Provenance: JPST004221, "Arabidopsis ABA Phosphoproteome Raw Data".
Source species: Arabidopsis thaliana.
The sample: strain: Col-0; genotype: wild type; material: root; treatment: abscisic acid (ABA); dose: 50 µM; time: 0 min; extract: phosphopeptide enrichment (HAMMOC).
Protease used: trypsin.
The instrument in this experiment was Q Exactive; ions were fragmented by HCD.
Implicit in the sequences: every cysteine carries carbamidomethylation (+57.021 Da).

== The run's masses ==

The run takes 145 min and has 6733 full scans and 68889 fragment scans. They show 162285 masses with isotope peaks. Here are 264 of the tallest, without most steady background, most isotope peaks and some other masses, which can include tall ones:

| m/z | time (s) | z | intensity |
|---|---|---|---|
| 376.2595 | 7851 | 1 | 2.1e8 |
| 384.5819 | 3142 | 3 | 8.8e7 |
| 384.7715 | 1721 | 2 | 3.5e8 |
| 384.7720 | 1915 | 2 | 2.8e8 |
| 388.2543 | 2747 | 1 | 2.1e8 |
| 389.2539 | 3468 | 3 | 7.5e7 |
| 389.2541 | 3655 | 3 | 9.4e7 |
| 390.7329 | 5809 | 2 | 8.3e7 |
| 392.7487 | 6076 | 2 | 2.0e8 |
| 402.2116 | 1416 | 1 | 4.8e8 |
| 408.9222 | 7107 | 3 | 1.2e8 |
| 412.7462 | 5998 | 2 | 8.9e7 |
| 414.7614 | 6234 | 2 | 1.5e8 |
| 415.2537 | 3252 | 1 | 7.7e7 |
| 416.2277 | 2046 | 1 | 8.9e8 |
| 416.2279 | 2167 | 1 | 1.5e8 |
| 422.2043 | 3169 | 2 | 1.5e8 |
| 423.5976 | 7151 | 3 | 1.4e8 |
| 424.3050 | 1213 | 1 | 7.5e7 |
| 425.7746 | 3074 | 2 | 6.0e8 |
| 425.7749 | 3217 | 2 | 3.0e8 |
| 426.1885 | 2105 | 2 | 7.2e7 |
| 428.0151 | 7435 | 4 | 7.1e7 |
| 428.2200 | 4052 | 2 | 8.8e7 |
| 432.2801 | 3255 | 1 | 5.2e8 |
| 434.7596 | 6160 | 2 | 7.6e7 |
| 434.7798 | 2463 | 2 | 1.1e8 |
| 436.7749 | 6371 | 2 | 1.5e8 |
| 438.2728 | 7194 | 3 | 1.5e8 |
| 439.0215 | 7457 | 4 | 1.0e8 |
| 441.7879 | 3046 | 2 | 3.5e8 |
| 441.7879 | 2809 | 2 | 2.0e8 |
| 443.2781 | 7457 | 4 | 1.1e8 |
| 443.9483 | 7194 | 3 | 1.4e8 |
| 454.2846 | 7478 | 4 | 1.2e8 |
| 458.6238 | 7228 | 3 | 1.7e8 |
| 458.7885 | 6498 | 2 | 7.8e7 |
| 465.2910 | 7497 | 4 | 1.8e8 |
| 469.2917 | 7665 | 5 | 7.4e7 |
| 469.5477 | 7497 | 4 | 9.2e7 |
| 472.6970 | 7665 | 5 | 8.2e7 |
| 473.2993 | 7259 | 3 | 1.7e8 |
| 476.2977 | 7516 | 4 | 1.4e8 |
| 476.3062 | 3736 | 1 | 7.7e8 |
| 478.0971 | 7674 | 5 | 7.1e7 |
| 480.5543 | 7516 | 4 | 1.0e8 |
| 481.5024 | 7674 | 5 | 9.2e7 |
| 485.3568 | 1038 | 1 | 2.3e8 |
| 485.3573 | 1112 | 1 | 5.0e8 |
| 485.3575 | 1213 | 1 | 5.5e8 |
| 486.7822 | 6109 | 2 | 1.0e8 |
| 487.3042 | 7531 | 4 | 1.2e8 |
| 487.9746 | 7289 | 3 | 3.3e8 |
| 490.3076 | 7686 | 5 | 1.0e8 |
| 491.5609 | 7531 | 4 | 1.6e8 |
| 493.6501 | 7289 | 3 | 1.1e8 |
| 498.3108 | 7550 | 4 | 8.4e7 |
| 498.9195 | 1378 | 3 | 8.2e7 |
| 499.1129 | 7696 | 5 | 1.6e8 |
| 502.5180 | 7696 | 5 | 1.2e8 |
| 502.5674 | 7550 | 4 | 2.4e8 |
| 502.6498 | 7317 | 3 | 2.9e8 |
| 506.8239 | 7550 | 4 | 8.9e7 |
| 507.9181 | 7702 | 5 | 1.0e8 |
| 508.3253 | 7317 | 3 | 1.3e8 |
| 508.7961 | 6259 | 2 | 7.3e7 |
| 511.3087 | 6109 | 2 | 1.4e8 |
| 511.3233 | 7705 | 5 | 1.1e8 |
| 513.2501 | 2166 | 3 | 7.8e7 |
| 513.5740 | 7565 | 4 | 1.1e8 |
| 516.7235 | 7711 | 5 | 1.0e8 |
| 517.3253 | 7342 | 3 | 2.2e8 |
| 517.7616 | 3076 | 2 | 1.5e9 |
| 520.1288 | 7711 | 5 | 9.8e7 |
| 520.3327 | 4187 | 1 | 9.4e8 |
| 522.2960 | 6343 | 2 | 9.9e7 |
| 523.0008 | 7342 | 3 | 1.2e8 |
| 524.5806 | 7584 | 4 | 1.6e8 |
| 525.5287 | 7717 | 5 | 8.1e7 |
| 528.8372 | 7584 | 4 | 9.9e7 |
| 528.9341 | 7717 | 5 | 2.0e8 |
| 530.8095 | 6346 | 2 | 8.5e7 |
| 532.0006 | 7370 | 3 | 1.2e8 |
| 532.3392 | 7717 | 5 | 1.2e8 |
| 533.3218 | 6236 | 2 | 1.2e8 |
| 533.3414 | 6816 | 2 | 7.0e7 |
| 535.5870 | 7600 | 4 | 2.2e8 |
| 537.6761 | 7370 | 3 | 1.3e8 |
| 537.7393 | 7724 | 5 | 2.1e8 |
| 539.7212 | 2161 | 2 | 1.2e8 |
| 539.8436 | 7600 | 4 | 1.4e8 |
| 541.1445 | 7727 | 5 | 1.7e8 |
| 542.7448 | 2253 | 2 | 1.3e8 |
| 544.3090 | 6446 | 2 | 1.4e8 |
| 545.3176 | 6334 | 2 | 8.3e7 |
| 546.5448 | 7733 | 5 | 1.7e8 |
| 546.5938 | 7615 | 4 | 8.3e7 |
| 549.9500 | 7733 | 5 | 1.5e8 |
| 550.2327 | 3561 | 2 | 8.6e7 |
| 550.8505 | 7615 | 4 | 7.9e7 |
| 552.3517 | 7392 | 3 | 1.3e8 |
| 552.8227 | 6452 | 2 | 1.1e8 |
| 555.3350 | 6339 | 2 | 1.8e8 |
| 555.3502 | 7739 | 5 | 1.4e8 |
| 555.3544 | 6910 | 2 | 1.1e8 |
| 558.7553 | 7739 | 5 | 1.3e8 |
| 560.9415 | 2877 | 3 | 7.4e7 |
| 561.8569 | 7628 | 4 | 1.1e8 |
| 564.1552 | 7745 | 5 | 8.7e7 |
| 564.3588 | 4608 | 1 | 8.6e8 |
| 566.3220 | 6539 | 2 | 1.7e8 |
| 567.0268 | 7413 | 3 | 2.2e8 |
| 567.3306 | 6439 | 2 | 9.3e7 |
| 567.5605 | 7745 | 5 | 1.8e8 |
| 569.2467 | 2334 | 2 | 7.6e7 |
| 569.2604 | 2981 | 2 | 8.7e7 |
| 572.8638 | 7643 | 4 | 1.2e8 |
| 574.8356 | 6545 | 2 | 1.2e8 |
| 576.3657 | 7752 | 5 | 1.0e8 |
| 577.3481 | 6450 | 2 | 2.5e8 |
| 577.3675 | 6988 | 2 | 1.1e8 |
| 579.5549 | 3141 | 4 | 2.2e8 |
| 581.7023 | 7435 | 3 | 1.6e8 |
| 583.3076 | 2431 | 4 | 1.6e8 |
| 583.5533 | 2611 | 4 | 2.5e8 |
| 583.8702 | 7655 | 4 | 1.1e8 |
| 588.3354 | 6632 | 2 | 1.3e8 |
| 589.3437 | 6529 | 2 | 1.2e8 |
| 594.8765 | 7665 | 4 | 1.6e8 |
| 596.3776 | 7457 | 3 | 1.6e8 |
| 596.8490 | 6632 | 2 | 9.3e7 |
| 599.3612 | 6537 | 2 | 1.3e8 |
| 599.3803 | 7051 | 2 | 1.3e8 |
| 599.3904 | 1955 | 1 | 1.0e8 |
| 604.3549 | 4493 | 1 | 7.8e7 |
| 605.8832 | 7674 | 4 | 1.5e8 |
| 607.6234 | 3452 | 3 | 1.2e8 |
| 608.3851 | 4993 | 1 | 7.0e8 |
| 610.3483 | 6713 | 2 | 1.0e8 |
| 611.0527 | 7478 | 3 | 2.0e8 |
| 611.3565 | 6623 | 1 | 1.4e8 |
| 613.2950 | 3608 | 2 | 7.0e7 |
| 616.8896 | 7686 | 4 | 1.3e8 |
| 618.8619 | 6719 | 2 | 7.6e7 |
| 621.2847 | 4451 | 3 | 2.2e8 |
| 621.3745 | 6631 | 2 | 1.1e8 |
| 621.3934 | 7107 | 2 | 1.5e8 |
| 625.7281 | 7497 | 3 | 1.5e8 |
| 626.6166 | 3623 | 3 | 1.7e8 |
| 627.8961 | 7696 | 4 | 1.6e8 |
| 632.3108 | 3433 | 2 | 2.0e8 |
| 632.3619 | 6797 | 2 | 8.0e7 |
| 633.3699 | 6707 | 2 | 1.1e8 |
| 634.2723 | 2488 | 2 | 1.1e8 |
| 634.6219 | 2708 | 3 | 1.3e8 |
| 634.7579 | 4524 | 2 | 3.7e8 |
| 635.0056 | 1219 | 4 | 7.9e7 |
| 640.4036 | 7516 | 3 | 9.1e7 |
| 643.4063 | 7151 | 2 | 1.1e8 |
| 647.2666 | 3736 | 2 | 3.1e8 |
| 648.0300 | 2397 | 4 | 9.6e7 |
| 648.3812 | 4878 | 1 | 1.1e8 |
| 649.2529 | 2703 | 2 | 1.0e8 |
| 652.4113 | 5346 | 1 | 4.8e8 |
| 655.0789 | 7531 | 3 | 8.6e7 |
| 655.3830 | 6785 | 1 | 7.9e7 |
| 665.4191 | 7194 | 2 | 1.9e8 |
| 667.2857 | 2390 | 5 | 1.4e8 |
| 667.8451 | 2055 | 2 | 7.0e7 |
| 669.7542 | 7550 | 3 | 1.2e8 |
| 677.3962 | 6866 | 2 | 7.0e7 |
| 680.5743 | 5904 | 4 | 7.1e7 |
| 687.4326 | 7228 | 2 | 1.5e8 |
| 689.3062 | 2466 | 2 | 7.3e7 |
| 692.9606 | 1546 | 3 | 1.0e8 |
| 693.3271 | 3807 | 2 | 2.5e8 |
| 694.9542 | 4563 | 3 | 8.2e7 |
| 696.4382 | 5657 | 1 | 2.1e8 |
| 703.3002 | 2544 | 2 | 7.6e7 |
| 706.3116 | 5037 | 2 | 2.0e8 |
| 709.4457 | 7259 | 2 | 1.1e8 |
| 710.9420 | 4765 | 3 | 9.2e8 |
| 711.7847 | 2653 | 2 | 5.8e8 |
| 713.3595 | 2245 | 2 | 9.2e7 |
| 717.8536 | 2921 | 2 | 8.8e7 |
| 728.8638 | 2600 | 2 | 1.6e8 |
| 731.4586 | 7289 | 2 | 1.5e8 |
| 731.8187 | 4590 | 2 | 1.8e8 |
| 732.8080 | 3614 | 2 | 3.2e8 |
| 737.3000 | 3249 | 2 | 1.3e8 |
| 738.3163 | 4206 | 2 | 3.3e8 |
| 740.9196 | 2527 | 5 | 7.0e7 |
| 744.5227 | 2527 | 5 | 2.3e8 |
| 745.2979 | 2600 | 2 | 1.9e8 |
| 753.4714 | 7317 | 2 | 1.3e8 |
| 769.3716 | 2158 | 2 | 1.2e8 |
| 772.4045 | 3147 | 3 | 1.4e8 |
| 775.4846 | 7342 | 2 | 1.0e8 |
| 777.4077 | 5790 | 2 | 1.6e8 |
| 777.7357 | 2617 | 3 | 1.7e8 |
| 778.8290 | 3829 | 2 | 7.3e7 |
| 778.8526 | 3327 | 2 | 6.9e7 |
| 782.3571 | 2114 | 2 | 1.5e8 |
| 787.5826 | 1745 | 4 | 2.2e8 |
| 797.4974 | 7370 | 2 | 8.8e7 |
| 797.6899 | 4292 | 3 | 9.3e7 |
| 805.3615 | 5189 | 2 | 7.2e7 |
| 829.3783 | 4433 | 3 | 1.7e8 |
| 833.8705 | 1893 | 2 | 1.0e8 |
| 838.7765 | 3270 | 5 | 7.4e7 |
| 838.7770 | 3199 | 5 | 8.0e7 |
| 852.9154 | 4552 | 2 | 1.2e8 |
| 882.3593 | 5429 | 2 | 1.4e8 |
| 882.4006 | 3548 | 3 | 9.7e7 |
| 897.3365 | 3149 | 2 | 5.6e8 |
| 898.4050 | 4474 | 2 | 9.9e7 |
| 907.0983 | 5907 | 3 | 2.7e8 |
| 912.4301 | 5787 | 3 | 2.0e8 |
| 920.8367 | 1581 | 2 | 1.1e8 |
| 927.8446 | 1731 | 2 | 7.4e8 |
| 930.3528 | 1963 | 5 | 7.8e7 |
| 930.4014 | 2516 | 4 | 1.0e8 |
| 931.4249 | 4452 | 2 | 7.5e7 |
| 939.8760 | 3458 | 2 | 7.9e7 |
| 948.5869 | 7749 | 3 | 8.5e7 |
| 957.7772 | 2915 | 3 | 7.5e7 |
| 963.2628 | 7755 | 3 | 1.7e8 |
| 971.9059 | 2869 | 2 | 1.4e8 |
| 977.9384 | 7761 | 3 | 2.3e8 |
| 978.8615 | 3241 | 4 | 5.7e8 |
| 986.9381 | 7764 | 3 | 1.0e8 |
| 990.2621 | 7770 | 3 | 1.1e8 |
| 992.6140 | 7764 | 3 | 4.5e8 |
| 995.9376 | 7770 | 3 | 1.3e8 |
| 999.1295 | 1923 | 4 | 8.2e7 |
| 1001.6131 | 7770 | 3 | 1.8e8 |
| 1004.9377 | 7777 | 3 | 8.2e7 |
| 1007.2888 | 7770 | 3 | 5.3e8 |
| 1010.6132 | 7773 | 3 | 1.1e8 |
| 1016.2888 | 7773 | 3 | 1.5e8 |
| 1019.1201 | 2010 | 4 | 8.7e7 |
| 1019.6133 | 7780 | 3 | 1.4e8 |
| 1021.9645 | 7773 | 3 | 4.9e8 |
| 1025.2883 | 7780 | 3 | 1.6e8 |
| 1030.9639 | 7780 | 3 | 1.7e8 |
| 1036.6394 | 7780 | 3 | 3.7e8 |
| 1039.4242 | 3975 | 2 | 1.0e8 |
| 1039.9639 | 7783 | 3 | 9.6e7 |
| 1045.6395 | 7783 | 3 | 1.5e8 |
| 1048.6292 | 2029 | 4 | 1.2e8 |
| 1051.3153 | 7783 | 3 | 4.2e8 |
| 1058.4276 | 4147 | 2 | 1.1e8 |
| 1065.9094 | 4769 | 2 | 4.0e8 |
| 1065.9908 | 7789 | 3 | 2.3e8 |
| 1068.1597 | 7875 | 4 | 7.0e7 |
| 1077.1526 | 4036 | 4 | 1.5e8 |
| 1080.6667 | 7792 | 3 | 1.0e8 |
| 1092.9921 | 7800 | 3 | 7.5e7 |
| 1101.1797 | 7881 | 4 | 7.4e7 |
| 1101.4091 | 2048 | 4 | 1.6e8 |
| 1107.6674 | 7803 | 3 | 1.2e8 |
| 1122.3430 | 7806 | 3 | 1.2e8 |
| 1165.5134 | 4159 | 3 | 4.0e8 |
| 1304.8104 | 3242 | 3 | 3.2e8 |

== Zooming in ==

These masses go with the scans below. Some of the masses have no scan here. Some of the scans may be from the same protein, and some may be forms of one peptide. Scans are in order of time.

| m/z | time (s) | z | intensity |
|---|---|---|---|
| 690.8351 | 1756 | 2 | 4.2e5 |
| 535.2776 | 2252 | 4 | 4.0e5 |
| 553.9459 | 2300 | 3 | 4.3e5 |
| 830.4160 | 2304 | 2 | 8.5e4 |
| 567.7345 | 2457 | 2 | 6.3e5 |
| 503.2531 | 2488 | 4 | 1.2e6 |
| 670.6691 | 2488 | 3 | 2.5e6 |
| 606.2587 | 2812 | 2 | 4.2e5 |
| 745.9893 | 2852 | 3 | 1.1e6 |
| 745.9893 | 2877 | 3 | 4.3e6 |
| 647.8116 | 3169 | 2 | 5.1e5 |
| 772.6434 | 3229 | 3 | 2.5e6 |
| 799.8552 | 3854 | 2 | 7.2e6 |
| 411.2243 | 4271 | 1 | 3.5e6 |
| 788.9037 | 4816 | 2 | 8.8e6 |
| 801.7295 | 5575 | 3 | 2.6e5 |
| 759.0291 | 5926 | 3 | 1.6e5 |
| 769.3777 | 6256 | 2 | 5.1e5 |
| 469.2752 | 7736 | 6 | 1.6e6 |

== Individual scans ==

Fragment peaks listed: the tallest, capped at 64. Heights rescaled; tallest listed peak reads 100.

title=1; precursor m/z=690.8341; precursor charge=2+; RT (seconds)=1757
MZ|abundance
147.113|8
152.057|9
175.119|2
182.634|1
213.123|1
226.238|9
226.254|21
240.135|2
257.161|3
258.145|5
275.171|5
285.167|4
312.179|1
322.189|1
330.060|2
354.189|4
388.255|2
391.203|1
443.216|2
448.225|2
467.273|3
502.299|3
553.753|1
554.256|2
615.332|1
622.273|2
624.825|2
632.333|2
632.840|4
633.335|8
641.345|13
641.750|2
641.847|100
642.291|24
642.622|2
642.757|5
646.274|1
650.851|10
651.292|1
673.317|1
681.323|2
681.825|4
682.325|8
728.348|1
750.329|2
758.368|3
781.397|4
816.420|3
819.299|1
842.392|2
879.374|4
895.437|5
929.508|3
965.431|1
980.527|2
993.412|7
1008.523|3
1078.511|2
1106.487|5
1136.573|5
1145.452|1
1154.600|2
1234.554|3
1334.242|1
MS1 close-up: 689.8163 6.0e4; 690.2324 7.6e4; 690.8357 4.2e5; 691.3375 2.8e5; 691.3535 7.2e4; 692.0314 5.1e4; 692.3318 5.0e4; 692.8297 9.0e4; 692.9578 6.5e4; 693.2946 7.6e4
Annotation:
147.11,y1
275.17,y2
388.26,y3
502.30,y4
816.42,y8
929.51,y9
285.17,b2
622.27,b5
750.33,b7
879.37,b8
993.41,b9
1106.49,b10
553.75,b10^2
1234.55,b11
257.16,y2-18
258.15,y2-17
354.19,b3-98
467.27,b4-98
781.40,b8-98
391.20,b8-98^2
895.44,b9-98
448.23,b9-98^2
1008.52,b10-98
1136.57,b11-98
1078.51,a10
641.85,precursor-98^2
681.83,precursor-18^2
682.33,precursor-17^2
Candidates, best first:
  RQS(+79.97)LGGAENLQK (very high, 99%)

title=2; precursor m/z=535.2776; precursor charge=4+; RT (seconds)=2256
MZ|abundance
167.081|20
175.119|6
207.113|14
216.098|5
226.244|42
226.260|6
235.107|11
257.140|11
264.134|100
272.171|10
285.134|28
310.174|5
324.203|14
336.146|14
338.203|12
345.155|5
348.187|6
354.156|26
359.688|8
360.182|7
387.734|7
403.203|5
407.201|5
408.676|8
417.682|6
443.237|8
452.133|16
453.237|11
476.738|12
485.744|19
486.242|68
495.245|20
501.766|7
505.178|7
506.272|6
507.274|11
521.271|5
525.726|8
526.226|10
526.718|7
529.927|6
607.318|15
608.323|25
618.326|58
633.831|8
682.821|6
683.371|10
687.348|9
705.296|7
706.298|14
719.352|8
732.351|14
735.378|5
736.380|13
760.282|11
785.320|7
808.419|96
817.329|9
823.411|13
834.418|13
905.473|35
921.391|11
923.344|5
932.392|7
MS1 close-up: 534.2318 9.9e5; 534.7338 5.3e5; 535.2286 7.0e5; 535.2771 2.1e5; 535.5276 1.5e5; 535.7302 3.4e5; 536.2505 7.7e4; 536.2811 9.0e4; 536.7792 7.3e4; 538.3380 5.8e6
Annotation:
175.12,y1
272.17,y2
682.82,y11^2
732.35,y12^2
338.20,b6^2
387.73,b7^2
706.30,y5-17
633.83,y11-98^2
683.37,y12-98^2
Candidates, best first:
  KVHNPVVESSIQPQRS(+79.97)PR (low, 45%)
  KVHNPVVES(+79.97)SIQPQRSPR (very low, 10%)
  KVHNPVVESS(+79.97)IQPQRSPR (very low, 5%)
  something unlisted (low, 40%)
These differ only in where the modification sits.

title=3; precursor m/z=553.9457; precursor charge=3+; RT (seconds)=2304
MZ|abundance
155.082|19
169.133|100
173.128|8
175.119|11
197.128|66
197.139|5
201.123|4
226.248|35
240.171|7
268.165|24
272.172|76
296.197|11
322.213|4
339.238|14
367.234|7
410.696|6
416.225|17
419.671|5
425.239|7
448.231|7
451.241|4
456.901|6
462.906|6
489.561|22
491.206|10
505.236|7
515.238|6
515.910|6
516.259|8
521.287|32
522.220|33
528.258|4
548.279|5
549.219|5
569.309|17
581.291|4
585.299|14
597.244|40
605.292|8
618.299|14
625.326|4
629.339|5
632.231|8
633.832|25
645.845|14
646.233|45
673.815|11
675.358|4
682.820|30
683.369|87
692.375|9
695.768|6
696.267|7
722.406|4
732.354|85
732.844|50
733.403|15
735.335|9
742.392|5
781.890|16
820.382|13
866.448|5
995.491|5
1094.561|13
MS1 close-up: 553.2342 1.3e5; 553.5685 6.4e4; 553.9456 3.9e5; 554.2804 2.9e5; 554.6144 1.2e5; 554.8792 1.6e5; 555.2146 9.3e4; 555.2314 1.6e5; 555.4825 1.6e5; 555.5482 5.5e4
Annotation:
175.12,y1
272.17,y2
820.38,y6
410.70,y6^2
618.30,y10^2
682.82,y11^2
732.35,y12^2
781.89,y13^2
197.13,b2
296.20,b3
425.24,b4
722.41,y6-98
569.31,y10-98^2
633.83,y11-98^2
673.82,y11-18^2
683.37,y12-98^2
581.29,b6-18
645.85,b12-98^2
169.13,a2
521.29,precursor-98^3
173.13,int. SI-28
201.12,int. SI
549.22,int. PQRS(+79.97)
Candidates, best first:
  PVVESSIQPQRS(+79.97)PR (very high, 99%)

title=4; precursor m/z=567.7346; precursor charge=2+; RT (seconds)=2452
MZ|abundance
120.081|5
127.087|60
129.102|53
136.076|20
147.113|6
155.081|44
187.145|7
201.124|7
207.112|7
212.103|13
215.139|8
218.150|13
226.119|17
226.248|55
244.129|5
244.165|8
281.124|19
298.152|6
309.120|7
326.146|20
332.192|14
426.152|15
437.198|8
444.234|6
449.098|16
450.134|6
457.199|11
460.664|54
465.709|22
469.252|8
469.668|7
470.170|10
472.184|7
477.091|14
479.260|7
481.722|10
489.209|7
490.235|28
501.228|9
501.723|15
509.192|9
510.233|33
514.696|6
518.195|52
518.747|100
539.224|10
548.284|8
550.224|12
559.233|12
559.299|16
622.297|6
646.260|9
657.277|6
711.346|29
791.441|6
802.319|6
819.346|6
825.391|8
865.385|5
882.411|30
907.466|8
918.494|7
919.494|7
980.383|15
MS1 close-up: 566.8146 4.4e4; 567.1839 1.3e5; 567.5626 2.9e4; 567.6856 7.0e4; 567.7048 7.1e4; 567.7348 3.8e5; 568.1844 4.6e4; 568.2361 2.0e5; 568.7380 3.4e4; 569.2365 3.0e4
Annotation:
218.15,y2
332.19,y3
479.26,y4
646.26,y5
980.38,y8
539.22,y9^2
155.08,b2
212.10,b3
326.15,b4
489.21,b5
201.12,y2-17
548.28,y5-98
711.35,y6-98
825.39,y7-98
882.41,y8-98
490.24,y9-98^2
309.12,b4-17
472.18,b5-17
819.35,b8-98
514.70,b9-17^2
127.09,a2
298.15,a4
518.75,precursor-98^2
120.08,imm(F)
136.08,imm(Y)
Candidates, best first:
  GPGNYS(+79.97)FNKA (very high, 99%)

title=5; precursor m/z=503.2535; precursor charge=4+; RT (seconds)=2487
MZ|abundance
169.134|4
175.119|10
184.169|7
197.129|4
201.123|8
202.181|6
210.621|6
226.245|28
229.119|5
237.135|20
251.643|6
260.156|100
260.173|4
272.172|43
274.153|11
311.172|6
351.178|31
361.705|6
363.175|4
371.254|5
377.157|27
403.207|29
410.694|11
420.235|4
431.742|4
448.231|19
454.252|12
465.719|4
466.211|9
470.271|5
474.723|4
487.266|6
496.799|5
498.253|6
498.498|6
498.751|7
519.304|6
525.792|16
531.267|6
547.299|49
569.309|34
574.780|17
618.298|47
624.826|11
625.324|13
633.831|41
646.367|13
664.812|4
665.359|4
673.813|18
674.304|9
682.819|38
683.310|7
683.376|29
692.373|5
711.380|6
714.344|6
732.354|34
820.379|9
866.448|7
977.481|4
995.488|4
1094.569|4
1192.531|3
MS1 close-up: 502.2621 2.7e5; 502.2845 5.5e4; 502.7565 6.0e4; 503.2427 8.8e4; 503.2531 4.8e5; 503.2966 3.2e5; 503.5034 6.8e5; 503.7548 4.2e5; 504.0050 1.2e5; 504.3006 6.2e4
Relative to scan 3, this peptide measures about 350.17 Da heavier. Recurring here: that scan's y1, y2, y6, y6^2, y10^2, y11^2 and y12^2. Moved by the same mass: scan 3's b2 to 547.30 (b5 here), b3 to 646.37 (b6 here).
Annotation:
175.12,y1
272.17,y2
820.38,y6
410.69,y6^2
474.72,y7^2
531.27,y8^2
574.78,y9^2
618.30,y10^2
682.82,y11^2
732.35,y12^2
237.14,b2
351.18,b3
448.23,b4
547.30,b5
274.15,b5^2
646.37,b6
361.71,y6-98^2
465.72,y7-18^2
466.21,y7-17^2
525.79,y9-98^2
569.31,y10-98^2
633.83,y11-98^2
673.81,y11-18^2
674.30,y11-17^2
420.24,a4
519.30,a5
498.75,precursor-18^4
169.13,int. PV-28
197.13,int. PV
201.12,int. SI
229.12,int. VE
311.17,int. NPV
Candidates, best first:
  VHNPVVESSIQPQRS(+79.97)PR (very high, 99%)

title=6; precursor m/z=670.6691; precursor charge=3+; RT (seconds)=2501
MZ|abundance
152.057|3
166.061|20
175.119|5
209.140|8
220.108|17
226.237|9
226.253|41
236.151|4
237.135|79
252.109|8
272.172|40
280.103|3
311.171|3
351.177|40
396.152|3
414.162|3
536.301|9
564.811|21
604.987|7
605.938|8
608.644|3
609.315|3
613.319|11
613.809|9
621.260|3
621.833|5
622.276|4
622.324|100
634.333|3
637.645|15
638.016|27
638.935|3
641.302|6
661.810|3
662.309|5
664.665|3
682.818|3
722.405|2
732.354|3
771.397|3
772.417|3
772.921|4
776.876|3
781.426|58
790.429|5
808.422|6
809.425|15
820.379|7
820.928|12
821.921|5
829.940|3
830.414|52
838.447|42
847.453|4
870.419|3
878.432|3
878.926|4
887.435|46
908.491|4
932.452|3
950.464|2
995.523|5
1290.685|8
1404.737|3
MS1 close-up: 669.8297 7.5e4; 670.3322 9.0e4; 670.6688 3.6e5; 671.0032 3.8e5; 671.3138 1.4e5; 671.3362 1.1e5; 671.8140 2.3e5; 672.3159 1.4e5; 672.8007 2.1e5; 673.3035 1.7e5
The same neutral mass as scan 5, in a different charge state and at about the same time. The peaks in common include that scan's b2, b3, y1, y2, y6, y11^2 and y12^2.
Annotation:
175.12,y1
272.17,y2
820.38,y6
682.82,y11^2
732.35,y12^2
830.41,y14^2
887.44,y15^2
637.65,y16^3
237.14,b2
351.18,b3
722.41,y6-98
781.43,y14-98^2
838.45,y15-98^2
878.43,y15-18^2
878.93,y15-17^2
932.45,b9-17
820.93,b15-98^2
209.14,a2
664.67,precursor-18^3
252.11,int. HN
311.17,int. NPV
Candidates, best first:
  VHNPVVESSIQPQRS(+79.97)PR (high, 90%)

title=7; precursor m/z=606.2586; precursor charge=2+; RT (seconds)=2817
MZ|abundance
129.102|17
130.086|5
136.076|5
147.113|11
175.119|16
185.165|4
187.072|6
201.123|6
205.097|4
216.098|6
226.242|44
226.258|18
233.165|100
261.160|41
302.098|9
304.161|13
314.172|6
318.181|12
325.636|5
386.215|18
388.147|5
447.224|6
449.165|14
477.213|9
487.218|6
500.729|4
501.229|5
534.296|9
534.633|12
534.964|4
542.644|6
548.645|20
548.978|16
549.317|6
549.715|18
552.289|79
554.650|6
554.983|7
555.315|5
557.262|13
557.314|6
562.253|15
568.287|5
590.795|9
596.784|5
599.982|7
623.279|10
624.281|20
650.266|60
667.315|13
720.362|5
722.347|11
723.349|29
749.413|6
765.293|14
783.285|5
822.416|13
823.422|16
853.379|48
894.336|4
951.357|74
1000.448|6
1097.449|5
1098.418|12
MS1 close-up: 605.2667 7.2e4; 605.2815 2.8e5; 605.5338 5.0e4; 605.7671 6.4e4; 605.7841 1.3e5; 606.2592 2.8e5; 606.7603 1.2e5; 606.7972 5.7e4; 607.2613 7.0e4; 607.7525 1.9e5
Annotation:
175.12,y1
386.22,y3
650.27,y5
325.64,y5^2
765.29,y6
894.34,y7
951.36,y8
1098.42,y9
549.72,y9^2
261.16,b2
318.18,b3
447.22,b4
562.25,b5
552.29,y5-98
667.32,y6-98
853.38,y8-98
1000.45,y9-98
500.73,y9-98^2
233.17,a2
187.07,int. GE
205.10,int. FG
302.10,int. GED
449.17,int. FGED
501.23,y9-98^2 13C
Candidates, best first:
  LFGEDPS(+79.97)PNR (very high, 99%)

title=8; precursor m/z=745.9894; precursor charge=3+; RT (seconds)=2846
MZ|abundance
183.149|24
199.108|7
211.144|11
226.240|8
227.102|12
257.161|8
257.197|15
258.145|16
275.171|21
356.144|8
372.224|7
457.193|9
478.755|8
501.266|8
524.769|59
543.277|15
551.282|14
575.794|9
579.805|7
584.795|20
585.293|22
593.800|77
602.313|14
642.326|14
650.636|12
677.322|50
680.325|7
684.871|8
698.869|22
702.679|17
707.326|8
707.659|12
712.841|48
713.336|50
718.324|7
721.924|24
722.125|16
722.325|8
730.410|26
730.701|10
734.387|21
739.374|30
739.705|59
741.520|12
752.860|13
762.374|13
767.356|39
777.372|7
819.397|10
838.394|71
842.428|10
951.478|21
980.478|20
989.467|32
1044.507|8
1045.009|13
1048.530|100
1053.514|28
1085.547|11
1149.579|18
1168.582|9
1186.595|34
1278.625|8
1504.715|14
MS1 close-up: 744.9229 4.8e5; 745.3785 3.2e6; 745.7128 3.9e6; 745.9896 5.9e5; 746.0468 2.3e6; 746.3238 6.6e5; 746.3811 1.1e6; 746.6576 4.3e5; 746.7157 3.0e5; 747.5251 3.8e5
Annotation:
777.37,y7
677.32,y12^2
712.84,y13^2
762.37,y14^2
819.40,y15^2
713.34,precursor-98^3
Candidates, best first:
  S(+79.97)TDSQNVAPVQDHSLSDAER (low, 60%)
  STDS(+79.97)QNVAPVQDHSLSDAER (very low, 15%)
  ST(+79.97)DSQNVAPVQDHSLSDAER (very low, 10%)
These differ only in where the modification sits.
Probably co-isolated: KKDETKPEETPIASEFEQK (3+), giving b2 257.20, y2 275.17, b3 372.22, b4 501.27, y4 551.28, b5 602.31, y5 680.33, b6 730.41, y6 767.36, y7 838.39, y8 951.48, y9 1048.53, b9 1085.55, y10 1149.58, b10 1186.60, y11 1278.63, y13 1504.72

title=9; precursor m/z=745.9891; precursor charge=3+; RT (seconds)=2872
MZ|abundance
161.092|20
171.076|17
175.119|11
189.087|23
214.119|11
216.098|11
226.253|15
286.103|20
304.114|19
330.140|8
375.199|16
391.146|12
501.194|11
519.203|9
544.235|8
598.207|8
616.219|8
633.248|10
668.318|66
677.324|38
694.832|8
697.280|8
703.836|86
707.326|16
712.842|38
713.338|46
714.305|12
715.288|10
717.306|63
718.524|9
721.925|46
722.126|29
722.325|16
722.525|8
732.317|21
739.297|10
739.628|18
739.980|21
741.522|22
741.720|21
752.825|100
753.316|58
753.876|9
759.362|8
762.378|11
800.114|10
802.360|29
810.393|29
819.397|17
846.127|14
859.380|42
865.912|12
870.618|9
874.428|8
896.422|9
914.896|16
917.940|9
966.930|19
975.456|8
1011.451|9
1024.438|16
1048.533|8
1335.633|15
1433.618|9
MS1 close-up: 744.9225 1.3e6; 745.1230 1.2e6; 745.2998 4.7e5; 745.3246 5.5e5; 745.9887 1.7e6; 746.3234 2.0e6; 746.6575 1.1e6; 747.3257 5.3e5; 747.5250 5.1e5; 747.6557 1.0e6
Annotation:
175.12,y1
375.20,y3
1433.62,y12
717.31,y12^2
752.83,y13^2
802.36,y14^2
859.38,y15^2
966.93,y17^2
1024.44,y18^2
189.09,b2
304.11,b3
391.15,b4
519.20,b5
633.25,b6
732.32,b7
759.36,y7-98
896.42,y8-98
1011.45,y9-98
1335.63,y12-98
668.32,y12-98^2
703.84,y13-98^2
810.39,y15-98^2
874.43,y16-98^2
914.90,y16-17^2
917.94,y17-98^2
975.46,y18-98^2
171.08,b2-18
286.10,b3-18
501.19,b5-18
616.22,b6-17
714.31,b7-18
715.29,b7-17
161.09,a2
739.98,precursor-18^3
214.12,int. NV
216.10,int. SQ
330.14,int. SQN
Candidates, best first:
  STDSQNVAPVQDHSLS(+79.97)DAER (low, 60%)
  STDSQNVAPVQDHS(+79.97)LSDAER (low, 40%)
These differ only in where the modification sits.

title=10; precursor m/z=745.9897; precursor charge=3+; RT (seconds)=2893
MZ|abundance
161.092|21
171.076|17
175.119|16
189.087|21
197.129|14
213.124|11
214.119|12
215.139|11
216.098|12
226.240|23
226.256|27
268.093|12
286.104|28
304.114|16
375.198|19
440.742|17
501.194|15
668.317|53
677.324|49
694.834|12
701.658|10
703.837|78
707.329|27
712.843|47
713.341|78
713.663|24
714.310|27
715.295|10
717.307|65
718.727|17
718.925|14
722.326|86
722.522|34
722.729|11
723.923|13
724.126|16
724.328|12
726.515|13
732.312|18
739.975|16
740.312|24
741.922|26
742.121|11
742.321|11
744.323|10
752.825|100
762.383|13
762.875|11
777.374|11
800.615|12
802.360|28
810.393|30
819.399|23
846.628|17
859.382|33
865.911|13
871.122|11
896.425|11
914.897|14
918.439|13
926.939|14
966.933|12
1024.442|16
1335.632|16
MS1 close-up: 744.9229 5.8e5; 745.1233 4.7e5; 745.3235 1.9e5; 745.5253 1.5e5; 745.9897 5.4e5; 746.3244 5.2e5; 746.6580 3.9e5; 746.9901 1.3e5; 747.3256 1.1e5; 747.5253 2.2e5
Annotation:
175.12,y1
375.20,y3
717.31,y12^2
752.83,y13^2
802.36,y14^2
859.38,y15^2
966.93,y17^2
1024.44,y18^2
189.09,b2
304.11,b3
732.31,b7
896.43,y8-98
1335.63,y12-98
668.32,y12-98^2
703.84,y13-98^2
810.39,y15-98^2
914.90,y16-17^2
171.08,b2-18
286.10,b3-18
501.19,b5-18
714.31,b7-18
715.30,b7-17
161.09,a2
740.31,precursor-17^3
197.13,int. PV
214.12,int. NV
216.10,int. SQ
Candidates, best first:
  STDSQNVAPVQDHSLS(+79.97)DAER (low, 45%)
  STDSQNVAPVQDHS(+79.97)LSDAER (low, 40%)
These differ only in where the modification sits.

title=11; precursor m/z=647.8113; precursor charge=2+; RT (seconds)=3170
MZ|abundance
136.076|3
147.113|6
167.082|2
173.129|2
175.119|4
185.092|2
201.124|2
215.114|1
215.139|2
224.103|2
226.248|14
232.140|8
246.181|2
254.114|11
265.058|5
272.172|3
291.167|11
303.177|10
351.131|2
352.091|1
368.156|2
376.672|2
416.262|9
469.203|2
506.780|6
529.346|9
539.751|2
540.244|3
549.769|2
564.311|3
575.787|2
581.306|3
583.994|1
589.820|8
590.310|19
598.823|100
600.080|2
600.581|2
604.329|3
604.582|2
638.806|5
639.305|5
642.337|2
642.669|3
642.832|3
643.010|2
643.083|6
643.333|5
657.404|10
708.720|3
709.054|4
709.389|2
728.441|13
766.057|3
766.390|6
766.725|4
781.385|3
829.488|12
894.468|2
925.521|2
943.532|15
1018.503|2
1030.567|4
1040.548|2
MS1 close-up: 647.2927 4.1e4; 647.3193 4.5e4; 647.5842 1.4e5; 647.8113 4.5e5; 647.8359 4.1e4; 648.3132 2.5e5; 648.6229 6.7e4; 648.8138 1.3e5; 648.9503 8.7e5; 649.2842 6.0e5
Annotation:
175.12,y1
232.14,y2
303.18,y3
416.26,y4
529.35,y5
657.40,y6
728.44,y7
829.49,y8
943.53,y9
1030.57,y10
564.31,y11^2
265.06,b2
352.09,b3
215.11,y2-17
925.52,y9-18
506.78,y10-18^2
167.08,b2-98
254.11,b3-98
368.16,b4-98
469.20,b5-98
540.24,b6-98
781.39,b8-98
894.47,b9-98
598.82,precursor-98^2
638.81,precursor-18^2
185.09,int. PS
639.31,precursor-18^2 13C
Candidates, best first:
  S(+79.97)PSNTAQILAGR (very high, 99%)

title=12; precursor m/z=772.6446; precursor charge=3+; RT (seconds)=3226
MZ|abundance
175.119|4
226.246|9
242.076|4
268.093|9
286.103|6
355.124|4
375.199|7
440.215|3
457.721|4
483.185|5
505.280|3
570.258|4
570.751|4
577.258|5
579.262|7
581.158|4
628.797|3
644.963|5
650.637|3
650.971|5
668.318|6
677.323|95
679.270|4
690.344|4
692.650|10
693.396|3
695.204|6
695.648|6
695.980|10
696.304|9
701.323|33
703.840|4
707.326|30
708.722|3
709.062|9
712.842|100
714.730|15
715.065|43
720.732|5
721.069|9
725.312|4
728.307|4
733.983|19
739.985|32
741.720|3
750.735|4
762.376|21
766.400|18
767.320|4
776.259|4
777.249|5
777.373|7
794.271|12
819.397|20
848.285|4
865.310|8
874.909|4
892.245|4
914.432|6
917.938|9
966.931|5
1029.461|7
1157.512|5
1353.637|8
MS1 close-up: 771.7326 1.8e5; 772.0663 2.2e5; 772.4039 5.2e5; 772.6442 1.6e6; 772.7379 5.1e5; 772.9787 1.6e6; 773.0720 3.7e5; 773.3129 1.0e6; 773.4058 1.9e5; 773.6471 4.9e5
Annotation:
175.12,y1
375.20,y3
577.26,y5
690.34,y6
777.37,y7
914.43,y8
457.72,y8^2
1029.46,y9
1157.51,y10
579.26,y10^2
628.80,y11^2
1353.64,y12
677.32,y12^2
712.84,y13^2
762.38,y14^2
819.40,y15^2
966.93,y17^2
892.25,b7
570.26,y10-18^2
570.75,y10-17^2
668.32,y12-18^2
703.84,y13-18^2
874.91,y16-17^2
917.94,y17-98^2
286.10,b3-98
581.16,b5-98
695.20,b6-98
794.27,b7-98
865.31,b8-98
739.99,precursor-98^3
440.22,int. PVQD
Candidates, best first:
  S(+79.97)TDS(+79.97)QNVAPVQDHSLSDAER (high, 85%)
  ST(+79.97)DS(+79.97)QNVAPVQDHSLSDAER (very low, 15%)
These differ only in where the modification sits.

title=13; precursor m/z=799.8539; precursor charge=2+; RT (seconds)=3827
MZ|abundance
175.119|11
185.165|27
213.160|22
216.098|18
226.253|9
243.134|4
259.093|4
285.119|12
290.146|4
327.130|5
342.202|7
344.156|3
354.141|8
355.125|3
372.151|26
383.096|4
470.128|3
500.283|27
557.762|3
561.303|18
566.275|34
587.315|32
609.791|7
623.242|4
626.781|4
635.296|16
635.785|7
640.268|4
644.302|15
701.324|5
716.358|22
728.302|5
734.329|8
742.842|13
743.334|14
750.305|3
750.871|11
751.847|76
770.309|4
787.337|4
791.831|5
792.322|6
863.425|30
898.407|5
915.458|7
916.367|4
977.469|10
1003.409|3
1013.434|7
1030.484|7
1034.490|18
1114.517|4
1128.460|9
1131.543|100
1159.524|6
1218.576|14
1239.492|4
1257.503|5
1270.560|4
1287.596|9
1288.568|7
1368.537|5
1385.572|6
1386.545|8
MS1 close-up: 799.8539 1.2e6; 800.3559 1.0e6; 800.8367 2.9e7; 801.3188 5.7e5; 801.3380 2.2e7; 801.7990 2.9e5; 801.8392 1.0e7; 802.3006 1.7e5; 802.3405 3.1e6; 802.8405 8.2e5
Annotation:
175.12,y1
1013.43,y8
1128.46,y9
1257.50,y10
243.13,b2
342.20,b3
915.46,y8-98
1030.48,y9-98
1159.52,y10-98
1239.49,y10-18
750.87,precursor-98^2
Candidates, best first:
  EIVEDSVTTS(+79.97)PWR (very low, 25%)
  EIVEDS(+79.97)VTTSPWR (very low, 20%)
  EIVEDSVT(+79.97)TSPWR (very low, 5%)
  EIVEDSVTT(+79.97)SPWR (very low, 5%)
  something unlisted (low, 45%)
These differ only in where the modification sits.

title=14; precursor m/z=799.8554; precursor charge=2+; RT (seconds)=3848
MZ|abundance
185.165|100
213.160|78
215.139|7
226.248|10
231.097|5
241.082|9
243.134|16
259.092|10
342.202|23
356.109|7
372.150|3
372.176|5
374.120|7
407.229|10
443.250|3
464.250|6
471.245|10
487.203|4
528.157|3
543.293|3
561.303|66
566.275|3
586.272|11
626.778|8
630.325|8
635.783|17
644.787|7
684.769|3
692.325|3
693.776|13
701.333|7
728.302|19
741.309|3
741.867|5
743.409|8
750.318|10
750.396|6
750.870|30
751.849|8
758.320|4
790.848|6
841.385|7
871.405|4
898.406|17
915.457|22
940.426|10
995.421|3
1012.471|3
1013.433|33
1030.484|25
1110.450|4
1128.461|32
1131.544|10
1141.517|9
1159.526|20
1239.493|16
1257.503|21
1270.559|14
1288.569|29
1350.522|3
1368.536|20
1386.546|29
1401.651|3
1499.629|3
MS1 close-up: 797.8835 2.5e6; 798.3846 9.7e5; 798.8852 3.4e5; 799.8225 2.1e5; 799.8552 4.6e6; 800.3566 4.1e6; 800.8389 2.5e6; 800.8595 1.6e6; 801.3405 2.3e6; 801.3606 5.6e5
Annotation:
1257.50,y10
243.13,b2
342.20,b3
471.25,b4
586.27,b5
1239.49,y10-18
215.14,a2
443.25,a4
750.87,precursor-98^2
790.85,precursor-18^2
Candidates, best first:
  EIVEDSVTTS(+79.97)PWR (very low, 25%)
  EIVEDSVT(+79.97)TSPWR (very low, 5%)
  something unlisted (moderate, 70%)
These differ only in where the modification sits.

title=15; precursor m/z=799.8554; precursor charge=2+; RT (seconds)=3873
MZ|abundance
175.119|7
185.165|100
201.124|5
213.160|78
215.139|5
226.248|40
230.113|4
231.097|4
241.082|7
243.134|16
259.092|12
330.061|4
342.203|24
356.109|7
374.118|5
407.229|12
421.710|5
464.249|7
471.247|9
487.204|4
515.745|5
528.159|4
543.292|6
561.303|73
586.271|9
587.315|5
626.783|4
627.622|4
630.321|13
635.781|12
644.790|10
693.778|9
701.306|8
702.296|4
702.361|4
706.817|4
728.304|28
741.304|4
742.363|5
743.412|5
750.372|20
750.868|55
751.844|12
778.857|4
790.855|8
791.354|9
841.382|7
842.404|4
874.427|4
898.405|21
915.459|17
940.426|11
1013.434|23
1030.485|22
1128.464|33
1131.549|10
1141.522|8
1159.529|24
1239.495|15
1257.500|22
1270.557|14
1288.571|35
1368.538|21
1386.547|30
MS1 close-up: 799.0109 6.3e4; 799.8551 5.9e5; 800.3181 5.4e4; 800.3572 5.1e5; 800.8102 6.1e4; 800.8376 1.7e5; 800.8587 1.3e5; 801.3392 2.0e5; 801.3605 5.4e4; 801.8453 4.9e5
Annotation:
175.12,y1
1013.43,y8
1128.46,y9
1257.50,y10
243.13,b2
342.20,b3
471.25,b4
586.27,b5
915.46,y8-98
1030.49,y9-98
515.75,y9-98^2
1159.53,y10-98
1239.50,y10-18
215.14,a2
750.87,precursor-98^2
790.86,precursor-18^2
791.35,precursor-17^2
Candidates, best first:
  EIVEDS(+79.97)VTTSPWR (very low, 15%)
  EIVEDSVTTS(+79.97)PWR (very low, 15%)
  EIVEDSVT(+79.97)TSPWR (very low, 5%)
  something unlisted (moderate, 65%)
These differ only in where the modification sits.

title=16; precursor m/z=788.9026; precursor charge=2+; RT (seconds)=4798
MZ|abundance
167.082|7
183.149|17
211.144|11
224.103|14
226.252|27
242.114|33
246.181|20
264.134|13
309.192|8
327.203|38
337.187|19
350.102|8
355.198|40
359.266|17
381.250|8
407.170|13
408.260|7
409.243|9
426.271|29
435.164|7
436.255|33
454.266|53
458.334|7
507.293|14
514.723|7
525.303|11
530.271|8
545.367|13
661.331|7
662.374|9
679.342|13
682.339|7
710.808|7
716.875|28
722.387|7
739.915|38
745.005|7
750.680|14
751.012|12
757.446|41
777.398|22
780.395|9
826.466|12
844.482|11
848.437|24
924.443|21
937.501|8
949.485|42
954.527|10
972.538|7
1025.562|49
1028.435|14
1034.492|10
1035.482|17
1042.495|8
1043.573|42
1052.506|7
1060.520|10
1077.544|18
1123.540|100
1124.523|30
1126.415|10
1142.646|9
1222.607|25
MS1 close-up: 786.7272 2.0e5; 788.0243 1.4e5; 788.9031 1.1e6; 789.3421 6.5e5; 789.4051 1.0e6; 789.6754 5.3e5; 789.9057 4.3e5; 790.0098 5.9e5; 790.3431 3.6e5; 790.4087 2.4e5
Annotation:
246.18,y2
359.27,y3
458.33,y4
545.37,y5
757.45,y7
924.44,y8
1052.51,y9
1123.54,y10
1222.61,y11
716.88,y13^2
242.11,b3
355.20,b4
454.27,b5
525.30,b6
826.47,y8-98
954.53,y9-98
1034.49,y9-18
1035.48,y9-17
1025.56,y10-98
224.10,b3-18
337.19,b4-18
436.26,b5-18
507.29,b6-18
722.39,b8-98
327.20,a4
426.27,a5
739.92,precursor-98^2
780.40,precursor-17^2
183.15,int. PL-28
211.14,int. PL
381.25,int. PLVA
Candidates, best first:
  SGPLVAQS(+79.97)PDSVIVK (very high, 99%)

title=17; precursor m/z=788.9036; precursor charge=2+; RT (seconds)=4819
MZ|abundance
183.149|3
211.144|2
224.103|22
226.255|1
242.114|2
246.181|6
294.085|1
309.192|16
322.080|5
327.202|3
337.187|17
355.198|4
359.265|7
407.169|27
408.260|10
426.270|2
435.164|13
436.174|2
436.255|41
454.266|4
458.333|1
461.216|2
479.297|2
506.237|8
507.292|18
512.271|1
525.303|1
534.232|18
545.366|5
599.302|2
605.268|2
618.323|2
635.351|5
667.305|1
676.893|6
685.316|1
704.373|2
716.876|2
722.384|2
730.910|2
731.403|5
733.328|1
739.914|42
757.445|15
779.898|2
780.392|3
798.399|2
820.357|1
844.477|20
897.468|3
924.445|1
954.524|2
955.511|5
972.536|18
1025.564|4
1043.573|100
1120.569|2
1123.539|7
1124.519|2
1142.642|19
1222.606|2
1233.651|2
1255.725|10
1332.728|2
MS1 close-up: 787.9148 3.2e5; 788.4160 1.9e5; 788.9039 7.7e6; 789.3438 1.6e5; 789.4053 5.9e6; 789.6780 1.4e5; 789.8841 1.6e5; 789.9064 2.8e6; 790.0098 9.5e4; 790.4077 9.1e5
Same precursor as scan 16 and at about the same time. A modification may sit on another residue here, which would move the fragments between the two sites. Recurring here: that scan's y2, y3, y4, y5 and y7.
Annotation:
246.18,y2
359.27,y3
458.33,y4
545.37,y5
757.45,y7
844.48,y8
972.54,y9
1043.57,y10
1142.64,y11
1255.73,y12
676.89,y13^2
322.08,b3
435.16,b4
534.23,b5
605.27,b6
733.33,b7
820.36,b8
954.52,y9-18
955.51,y9-17
1025.56,y10-18
224.10,b3-98
337.19,b4-98
436.26,b5-98
507.29,b6-98
635.35,b7-98
722.38,b8-98
1120.57,b12-98
1233.65,b13-98
294.09,a3
407.17,a4
506.24,a5
739.91,precursor-98^2
779.90,precursor-18^2
780.39,precursor-17^2
183.15,int. PL-28
211.14,int. PL
512.27,int. PDSVI
Candidates, best first:
  S(+79.97)GPLVAQSPDSVIVK (very high, 99%)

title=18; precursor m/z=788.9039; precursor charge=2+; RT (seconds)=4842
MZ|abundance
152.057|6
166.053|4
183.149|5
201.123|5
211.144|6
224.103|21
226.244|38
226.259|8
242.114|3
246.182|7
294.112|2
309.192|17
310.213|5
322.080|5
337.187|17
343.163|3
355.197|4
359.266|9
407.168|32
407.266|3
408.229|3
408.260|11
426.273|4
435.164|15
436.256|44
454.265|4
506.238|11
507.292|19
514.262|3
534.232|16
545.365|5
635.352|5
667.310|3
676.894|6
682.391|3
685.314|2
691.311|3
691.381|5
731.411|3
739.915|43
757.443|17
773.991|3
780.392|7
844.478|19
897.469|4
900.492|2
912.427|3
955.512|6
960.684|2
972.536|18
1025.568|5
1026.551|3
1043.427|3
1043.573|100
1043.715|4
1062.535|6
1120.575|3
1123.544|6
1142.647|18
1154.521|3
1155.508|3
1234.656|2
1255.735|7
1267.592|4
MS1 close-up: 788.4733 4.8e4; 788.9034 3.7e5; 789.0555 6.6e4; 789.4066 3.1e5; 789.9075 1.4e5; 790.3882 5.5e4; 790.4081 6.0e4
The same precursor as scan 17 and at about the same time. The peaks in common include that scan's y5, y7, y8, y9, y10, y11, y12 and y13^2.
Annotation:
246.18,y2
359.27,y3
545.37,y5
757.44,y7
844.48,y8
972.54,y9
1043.57,y10
1142.65,y11
1255.74,y12
676.89,y13^2
322.08,b3
435.16,b4
534.23,b5
955.51,y9-17
1025.57,y10-18
1026.55,y10-17
224.10,b3-98
337.19,b4-98
436.26,b5-98
507.29,b6-98
635.35,b7-98
407.17,a4
506.24,a5
739.92,precursor-98^2
780.39,precursor-17^2
183.15,int. PL-28
211.14,int. PL
310.21,int. PLV
Candidates, best first:
  S(+79.97)GPLVAQSPDSVIVK (very high, 99%)

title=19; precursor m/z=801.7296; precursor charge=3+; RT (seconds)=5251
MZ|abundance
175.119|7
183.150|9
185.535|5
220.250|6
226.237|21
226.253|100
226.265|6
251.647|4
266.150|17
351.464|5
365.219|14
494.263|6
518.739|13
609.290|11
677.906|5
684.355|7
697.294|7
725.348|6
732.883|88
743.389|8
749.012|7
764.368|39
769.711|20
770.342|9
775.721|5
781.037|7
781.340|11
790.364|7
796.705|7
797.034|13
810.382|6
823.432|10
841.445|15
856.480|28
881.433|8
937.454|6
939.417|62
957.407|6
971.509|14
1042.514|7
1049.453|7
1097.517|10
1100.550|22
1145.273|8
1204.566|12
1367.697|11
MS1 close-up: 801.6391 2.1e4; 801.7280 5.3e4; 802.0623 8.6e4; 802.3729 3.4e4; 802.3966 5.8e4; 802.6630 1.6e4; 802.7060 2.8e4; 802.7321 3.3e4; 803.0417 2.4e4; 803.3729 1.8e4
Annotation:
856.48,y7
971.51,y8
1100.55,y9
1367.70,y12
684.36,y12^2
732.88,y13^2
697.29,b6
810.38,b7
939.42,b8
518.74,b9^2
1204.57,b11
841.45,b8-98
266.15,int. PPA
365.22,int. PPAV
494.26,int. PPAVE
609.29,int. PPAVED
Candidates, best first:
  KVSS(+79.97)QSIEPPAVEDPQIELEK (low, 40%)
  KVS(+79.97)SQSIEPPAVEDPQIELEK (very low, 30%)
  KVSSQS(+79.97)IEPPAVEDPQIELEK (very low, 20%)
These differ only in where the modification sits.

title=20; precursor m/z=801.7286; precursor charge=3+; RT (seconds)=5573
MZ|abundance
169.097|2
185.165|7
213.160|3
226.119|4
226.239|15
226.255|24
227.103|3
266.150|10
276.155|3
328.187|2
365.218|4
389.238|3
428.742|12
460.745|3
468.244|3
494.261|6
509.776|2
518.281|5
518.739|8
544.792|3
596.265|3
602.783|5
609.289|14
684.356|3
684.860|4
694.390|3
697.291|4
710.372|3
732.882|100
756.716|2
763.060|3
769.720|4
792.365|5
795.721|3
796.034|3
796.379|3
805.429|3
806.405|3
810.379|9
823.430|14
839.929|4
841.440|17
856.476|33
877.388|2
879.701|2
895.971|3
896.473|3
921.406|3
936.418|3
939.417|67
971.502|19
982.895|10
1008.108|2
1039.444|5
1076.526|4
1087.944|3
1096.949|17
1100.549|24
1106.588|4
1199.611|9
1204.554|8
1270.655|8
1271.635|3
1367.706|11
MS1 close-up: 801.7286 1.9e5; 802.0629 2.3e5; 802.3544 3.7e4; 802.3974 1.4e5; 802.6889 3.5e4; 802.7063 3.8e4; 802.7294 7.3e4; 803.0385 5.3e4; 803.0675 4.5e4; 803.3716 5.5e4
Annotation:
276.16,y2
389.24,y3
518.28,y4
856.48,y7
428.74,y7^2
971.50,y8
1100.55,y9
1199.61,y10
1270.66,y11
1367.71,y12
684.36,y12^2
732.88,y13^2
697.29,b6
810.38,b7
939.42,b8
518.74,b9^2
1204.55,b11
602.78,b11^2
792.37,b7-18
841.44,b8-98
921.41,b8-18
1106.59,b11-98
795.72,precursor-18^3
169.10,int. PA
226.12,int. PQ
227.10,int. EP
266.15,int. PPA
365.22,int. PPAV
468.24,int. PQIE
494.26,int. PPAVE
609.29,int. PPAVED
710.37,int. PQIELE
684.86,y12^2 13C
Candidates, best first:
  KVSS(+79.97)QSIEPPAVEDPQIELEK (low, 50%)
  KVS(+79.97)SQSIEPPAVEDPQIELEK (low, 40%)
  KVSSQS(+79.97)IEPPAVEDPQIELEK (very low, 5%)
These differ only in where the modification sits.

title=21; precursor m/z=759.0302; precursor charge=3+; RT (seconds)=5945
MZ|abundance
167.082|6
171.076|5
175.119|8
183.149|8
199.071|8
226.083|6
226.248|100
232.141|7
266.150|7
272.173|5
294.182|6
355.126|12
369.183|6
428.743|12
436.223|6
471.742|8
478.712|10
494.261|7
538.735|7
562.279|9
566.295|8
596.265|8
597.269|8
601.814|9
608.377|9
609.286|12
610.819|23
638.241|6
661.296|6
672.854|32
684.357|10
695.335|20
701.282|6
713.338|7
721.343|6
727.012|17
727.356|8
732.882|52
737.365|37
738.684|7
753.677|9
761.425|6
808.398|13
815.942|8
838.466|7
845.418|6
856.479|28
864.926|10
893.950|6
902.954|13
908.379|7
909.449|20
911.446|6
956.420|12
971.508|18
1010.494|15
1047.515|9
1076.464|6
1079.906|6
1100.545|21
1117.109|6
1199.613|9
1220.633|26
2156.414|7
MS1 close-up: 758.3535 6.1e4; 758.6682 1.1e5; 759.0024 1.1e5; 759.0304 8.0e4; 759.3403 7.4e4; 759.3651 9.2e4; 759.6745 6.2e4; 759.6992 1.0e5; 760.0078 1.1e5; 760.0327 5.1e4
Annotation:
856.48,y7
428.74,y7^2
971.51,y8
1100.55,y9
1199.61,y10
684.36,y12^2
732.88,y13^2
908.38,b8
1076.46,b10
838.47,y7-18
713.34,b7-98
266.15,int. PPA
494.26,int. PPAVE
609.29,int. PPAVED
Candidates, best first:
  VSSQS(+79.97)IEPPAVEDPQIELEK (low, 40%)
  VS(+79.97)SQSIEPPAVEDPQIELEK (very low, 30%)
  VSS(+79.97)QSIEPPAVEDPQIELEK (very low, 20%)
These differ only in where the modification sits.

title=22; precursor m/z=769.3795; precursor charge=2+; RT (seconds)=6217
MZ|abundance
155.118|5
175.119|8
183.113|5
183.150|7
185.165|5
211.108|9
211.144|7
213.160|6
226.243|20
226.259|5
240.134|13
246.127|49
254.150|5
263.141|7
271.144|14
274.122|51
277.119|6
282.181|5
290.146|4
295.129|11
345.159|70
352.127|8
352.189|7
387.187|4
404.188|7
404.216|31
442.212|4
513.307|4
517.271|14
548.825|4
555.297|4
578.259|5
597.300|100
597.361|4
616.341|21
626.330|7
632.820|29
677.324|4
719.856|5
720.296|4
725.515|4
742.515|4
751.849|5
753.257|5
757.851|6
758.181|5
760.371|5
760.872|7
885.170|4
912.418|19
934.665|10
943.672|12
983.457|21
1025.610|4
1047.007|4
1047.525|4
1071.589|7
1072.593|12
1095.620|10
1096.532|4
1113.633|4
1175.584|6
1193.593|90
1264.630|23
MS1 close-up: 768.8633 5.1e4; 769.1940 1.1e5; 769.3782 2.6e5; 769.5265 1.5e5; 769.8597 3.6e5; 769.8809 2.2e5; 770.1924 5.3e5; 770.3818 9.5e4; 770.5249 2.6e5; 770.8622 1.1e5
Annotation: no ion series assigned
Candidates, best first: no peptide assigned

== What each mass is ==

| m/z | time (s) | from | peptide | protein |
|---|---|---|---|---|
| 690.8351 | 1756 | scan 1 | RQS(+79.97)LGGAENLQK | MAP70.2 |
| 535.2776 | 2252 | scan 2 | KVHNPVVESSIQPQRS(+79.97)PR (only a guess) | IQD31, if the peptide is right |
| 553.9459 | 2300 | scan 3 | PVVESSIQPQRS(+79.97)PR | IQD31 |
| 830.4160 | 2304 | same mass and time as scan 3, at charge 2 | PVVESSIQPQRS(+79.97)PR | IQD31 |
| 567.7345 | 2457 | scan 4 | GPGNYS(+79.97)FNKA | MAP70.2 (or a close relative) |
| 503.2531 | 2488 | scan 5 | VHNPVVESSIQPQRS(+79.97)PR | IQD31 |
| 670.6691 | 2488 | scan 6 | VHNPVVESSIQPQRS(+79.97)PR | IQD31 |
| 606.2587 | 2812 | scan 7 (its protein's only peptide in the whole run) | LFGEDPS(+79.97)PNR | AMC8 (rests on one peptide) |
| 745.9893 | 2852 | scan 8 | S(+79.97)TDSQNVAPVQDHSLSDAER (site uncertain) | IQD31 |
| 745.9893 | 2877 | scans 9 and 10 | STDSQNVAPVQDHSLS(+79.97)DAER (site uncertain) | IQD31 |
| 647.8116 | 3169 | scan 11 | S(+79.97)PSNTAQILAGR | MAP70.2 |
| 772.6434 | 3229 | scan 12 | S(+79.97)TDS(+79.97)QNVAPVQDHSLSDAER (site uncertain) | IQD31 |
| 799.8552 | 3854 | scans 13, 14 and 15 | EIVEDSVTTS(+79.97)PWR (only a guess) | Uncharacterized protein At2g03180 (O81056), if the peptide is right |
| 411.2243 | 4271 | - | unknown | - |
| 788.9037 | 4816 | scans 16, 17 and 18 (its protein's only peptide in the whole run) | S(+79.97)GPLVAQSPDSVIVK | LRK10L-1.2 (rests on one peptide) |
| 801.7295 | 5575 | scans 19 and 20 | KVSS(+79.97)QSIEPPAVEDPQIELEK (site uncertain) | IQD31 |
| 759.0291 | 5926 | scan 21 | VSSQS(+79.97)IEPPAVEDPQIELEK (site uncertain) | IQD31 |
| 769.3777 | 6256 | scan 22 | unknown | - |
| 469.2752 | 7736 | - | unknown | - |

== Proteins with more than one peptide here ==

- Scans 1, 4 and 11: 3 peptides of Microtubule-associated protein 70-2 (MAP70.2, Q8L7S4). These scans cover residues 416-427, 481-490 and 610-621 of its 634 residues. 1 of the peptides could also come from a close relative.
- Scans 3, 5, 6, 8, 9, 10, 12, 19, 20 and 21: 5 peptides of Protein IQ-DOMAIN 31 (IQD31, Q8L4D8). These scans cover residues 90-109, 314-334 and 342-358 of its 587 residues. Scan 2 may belong here too.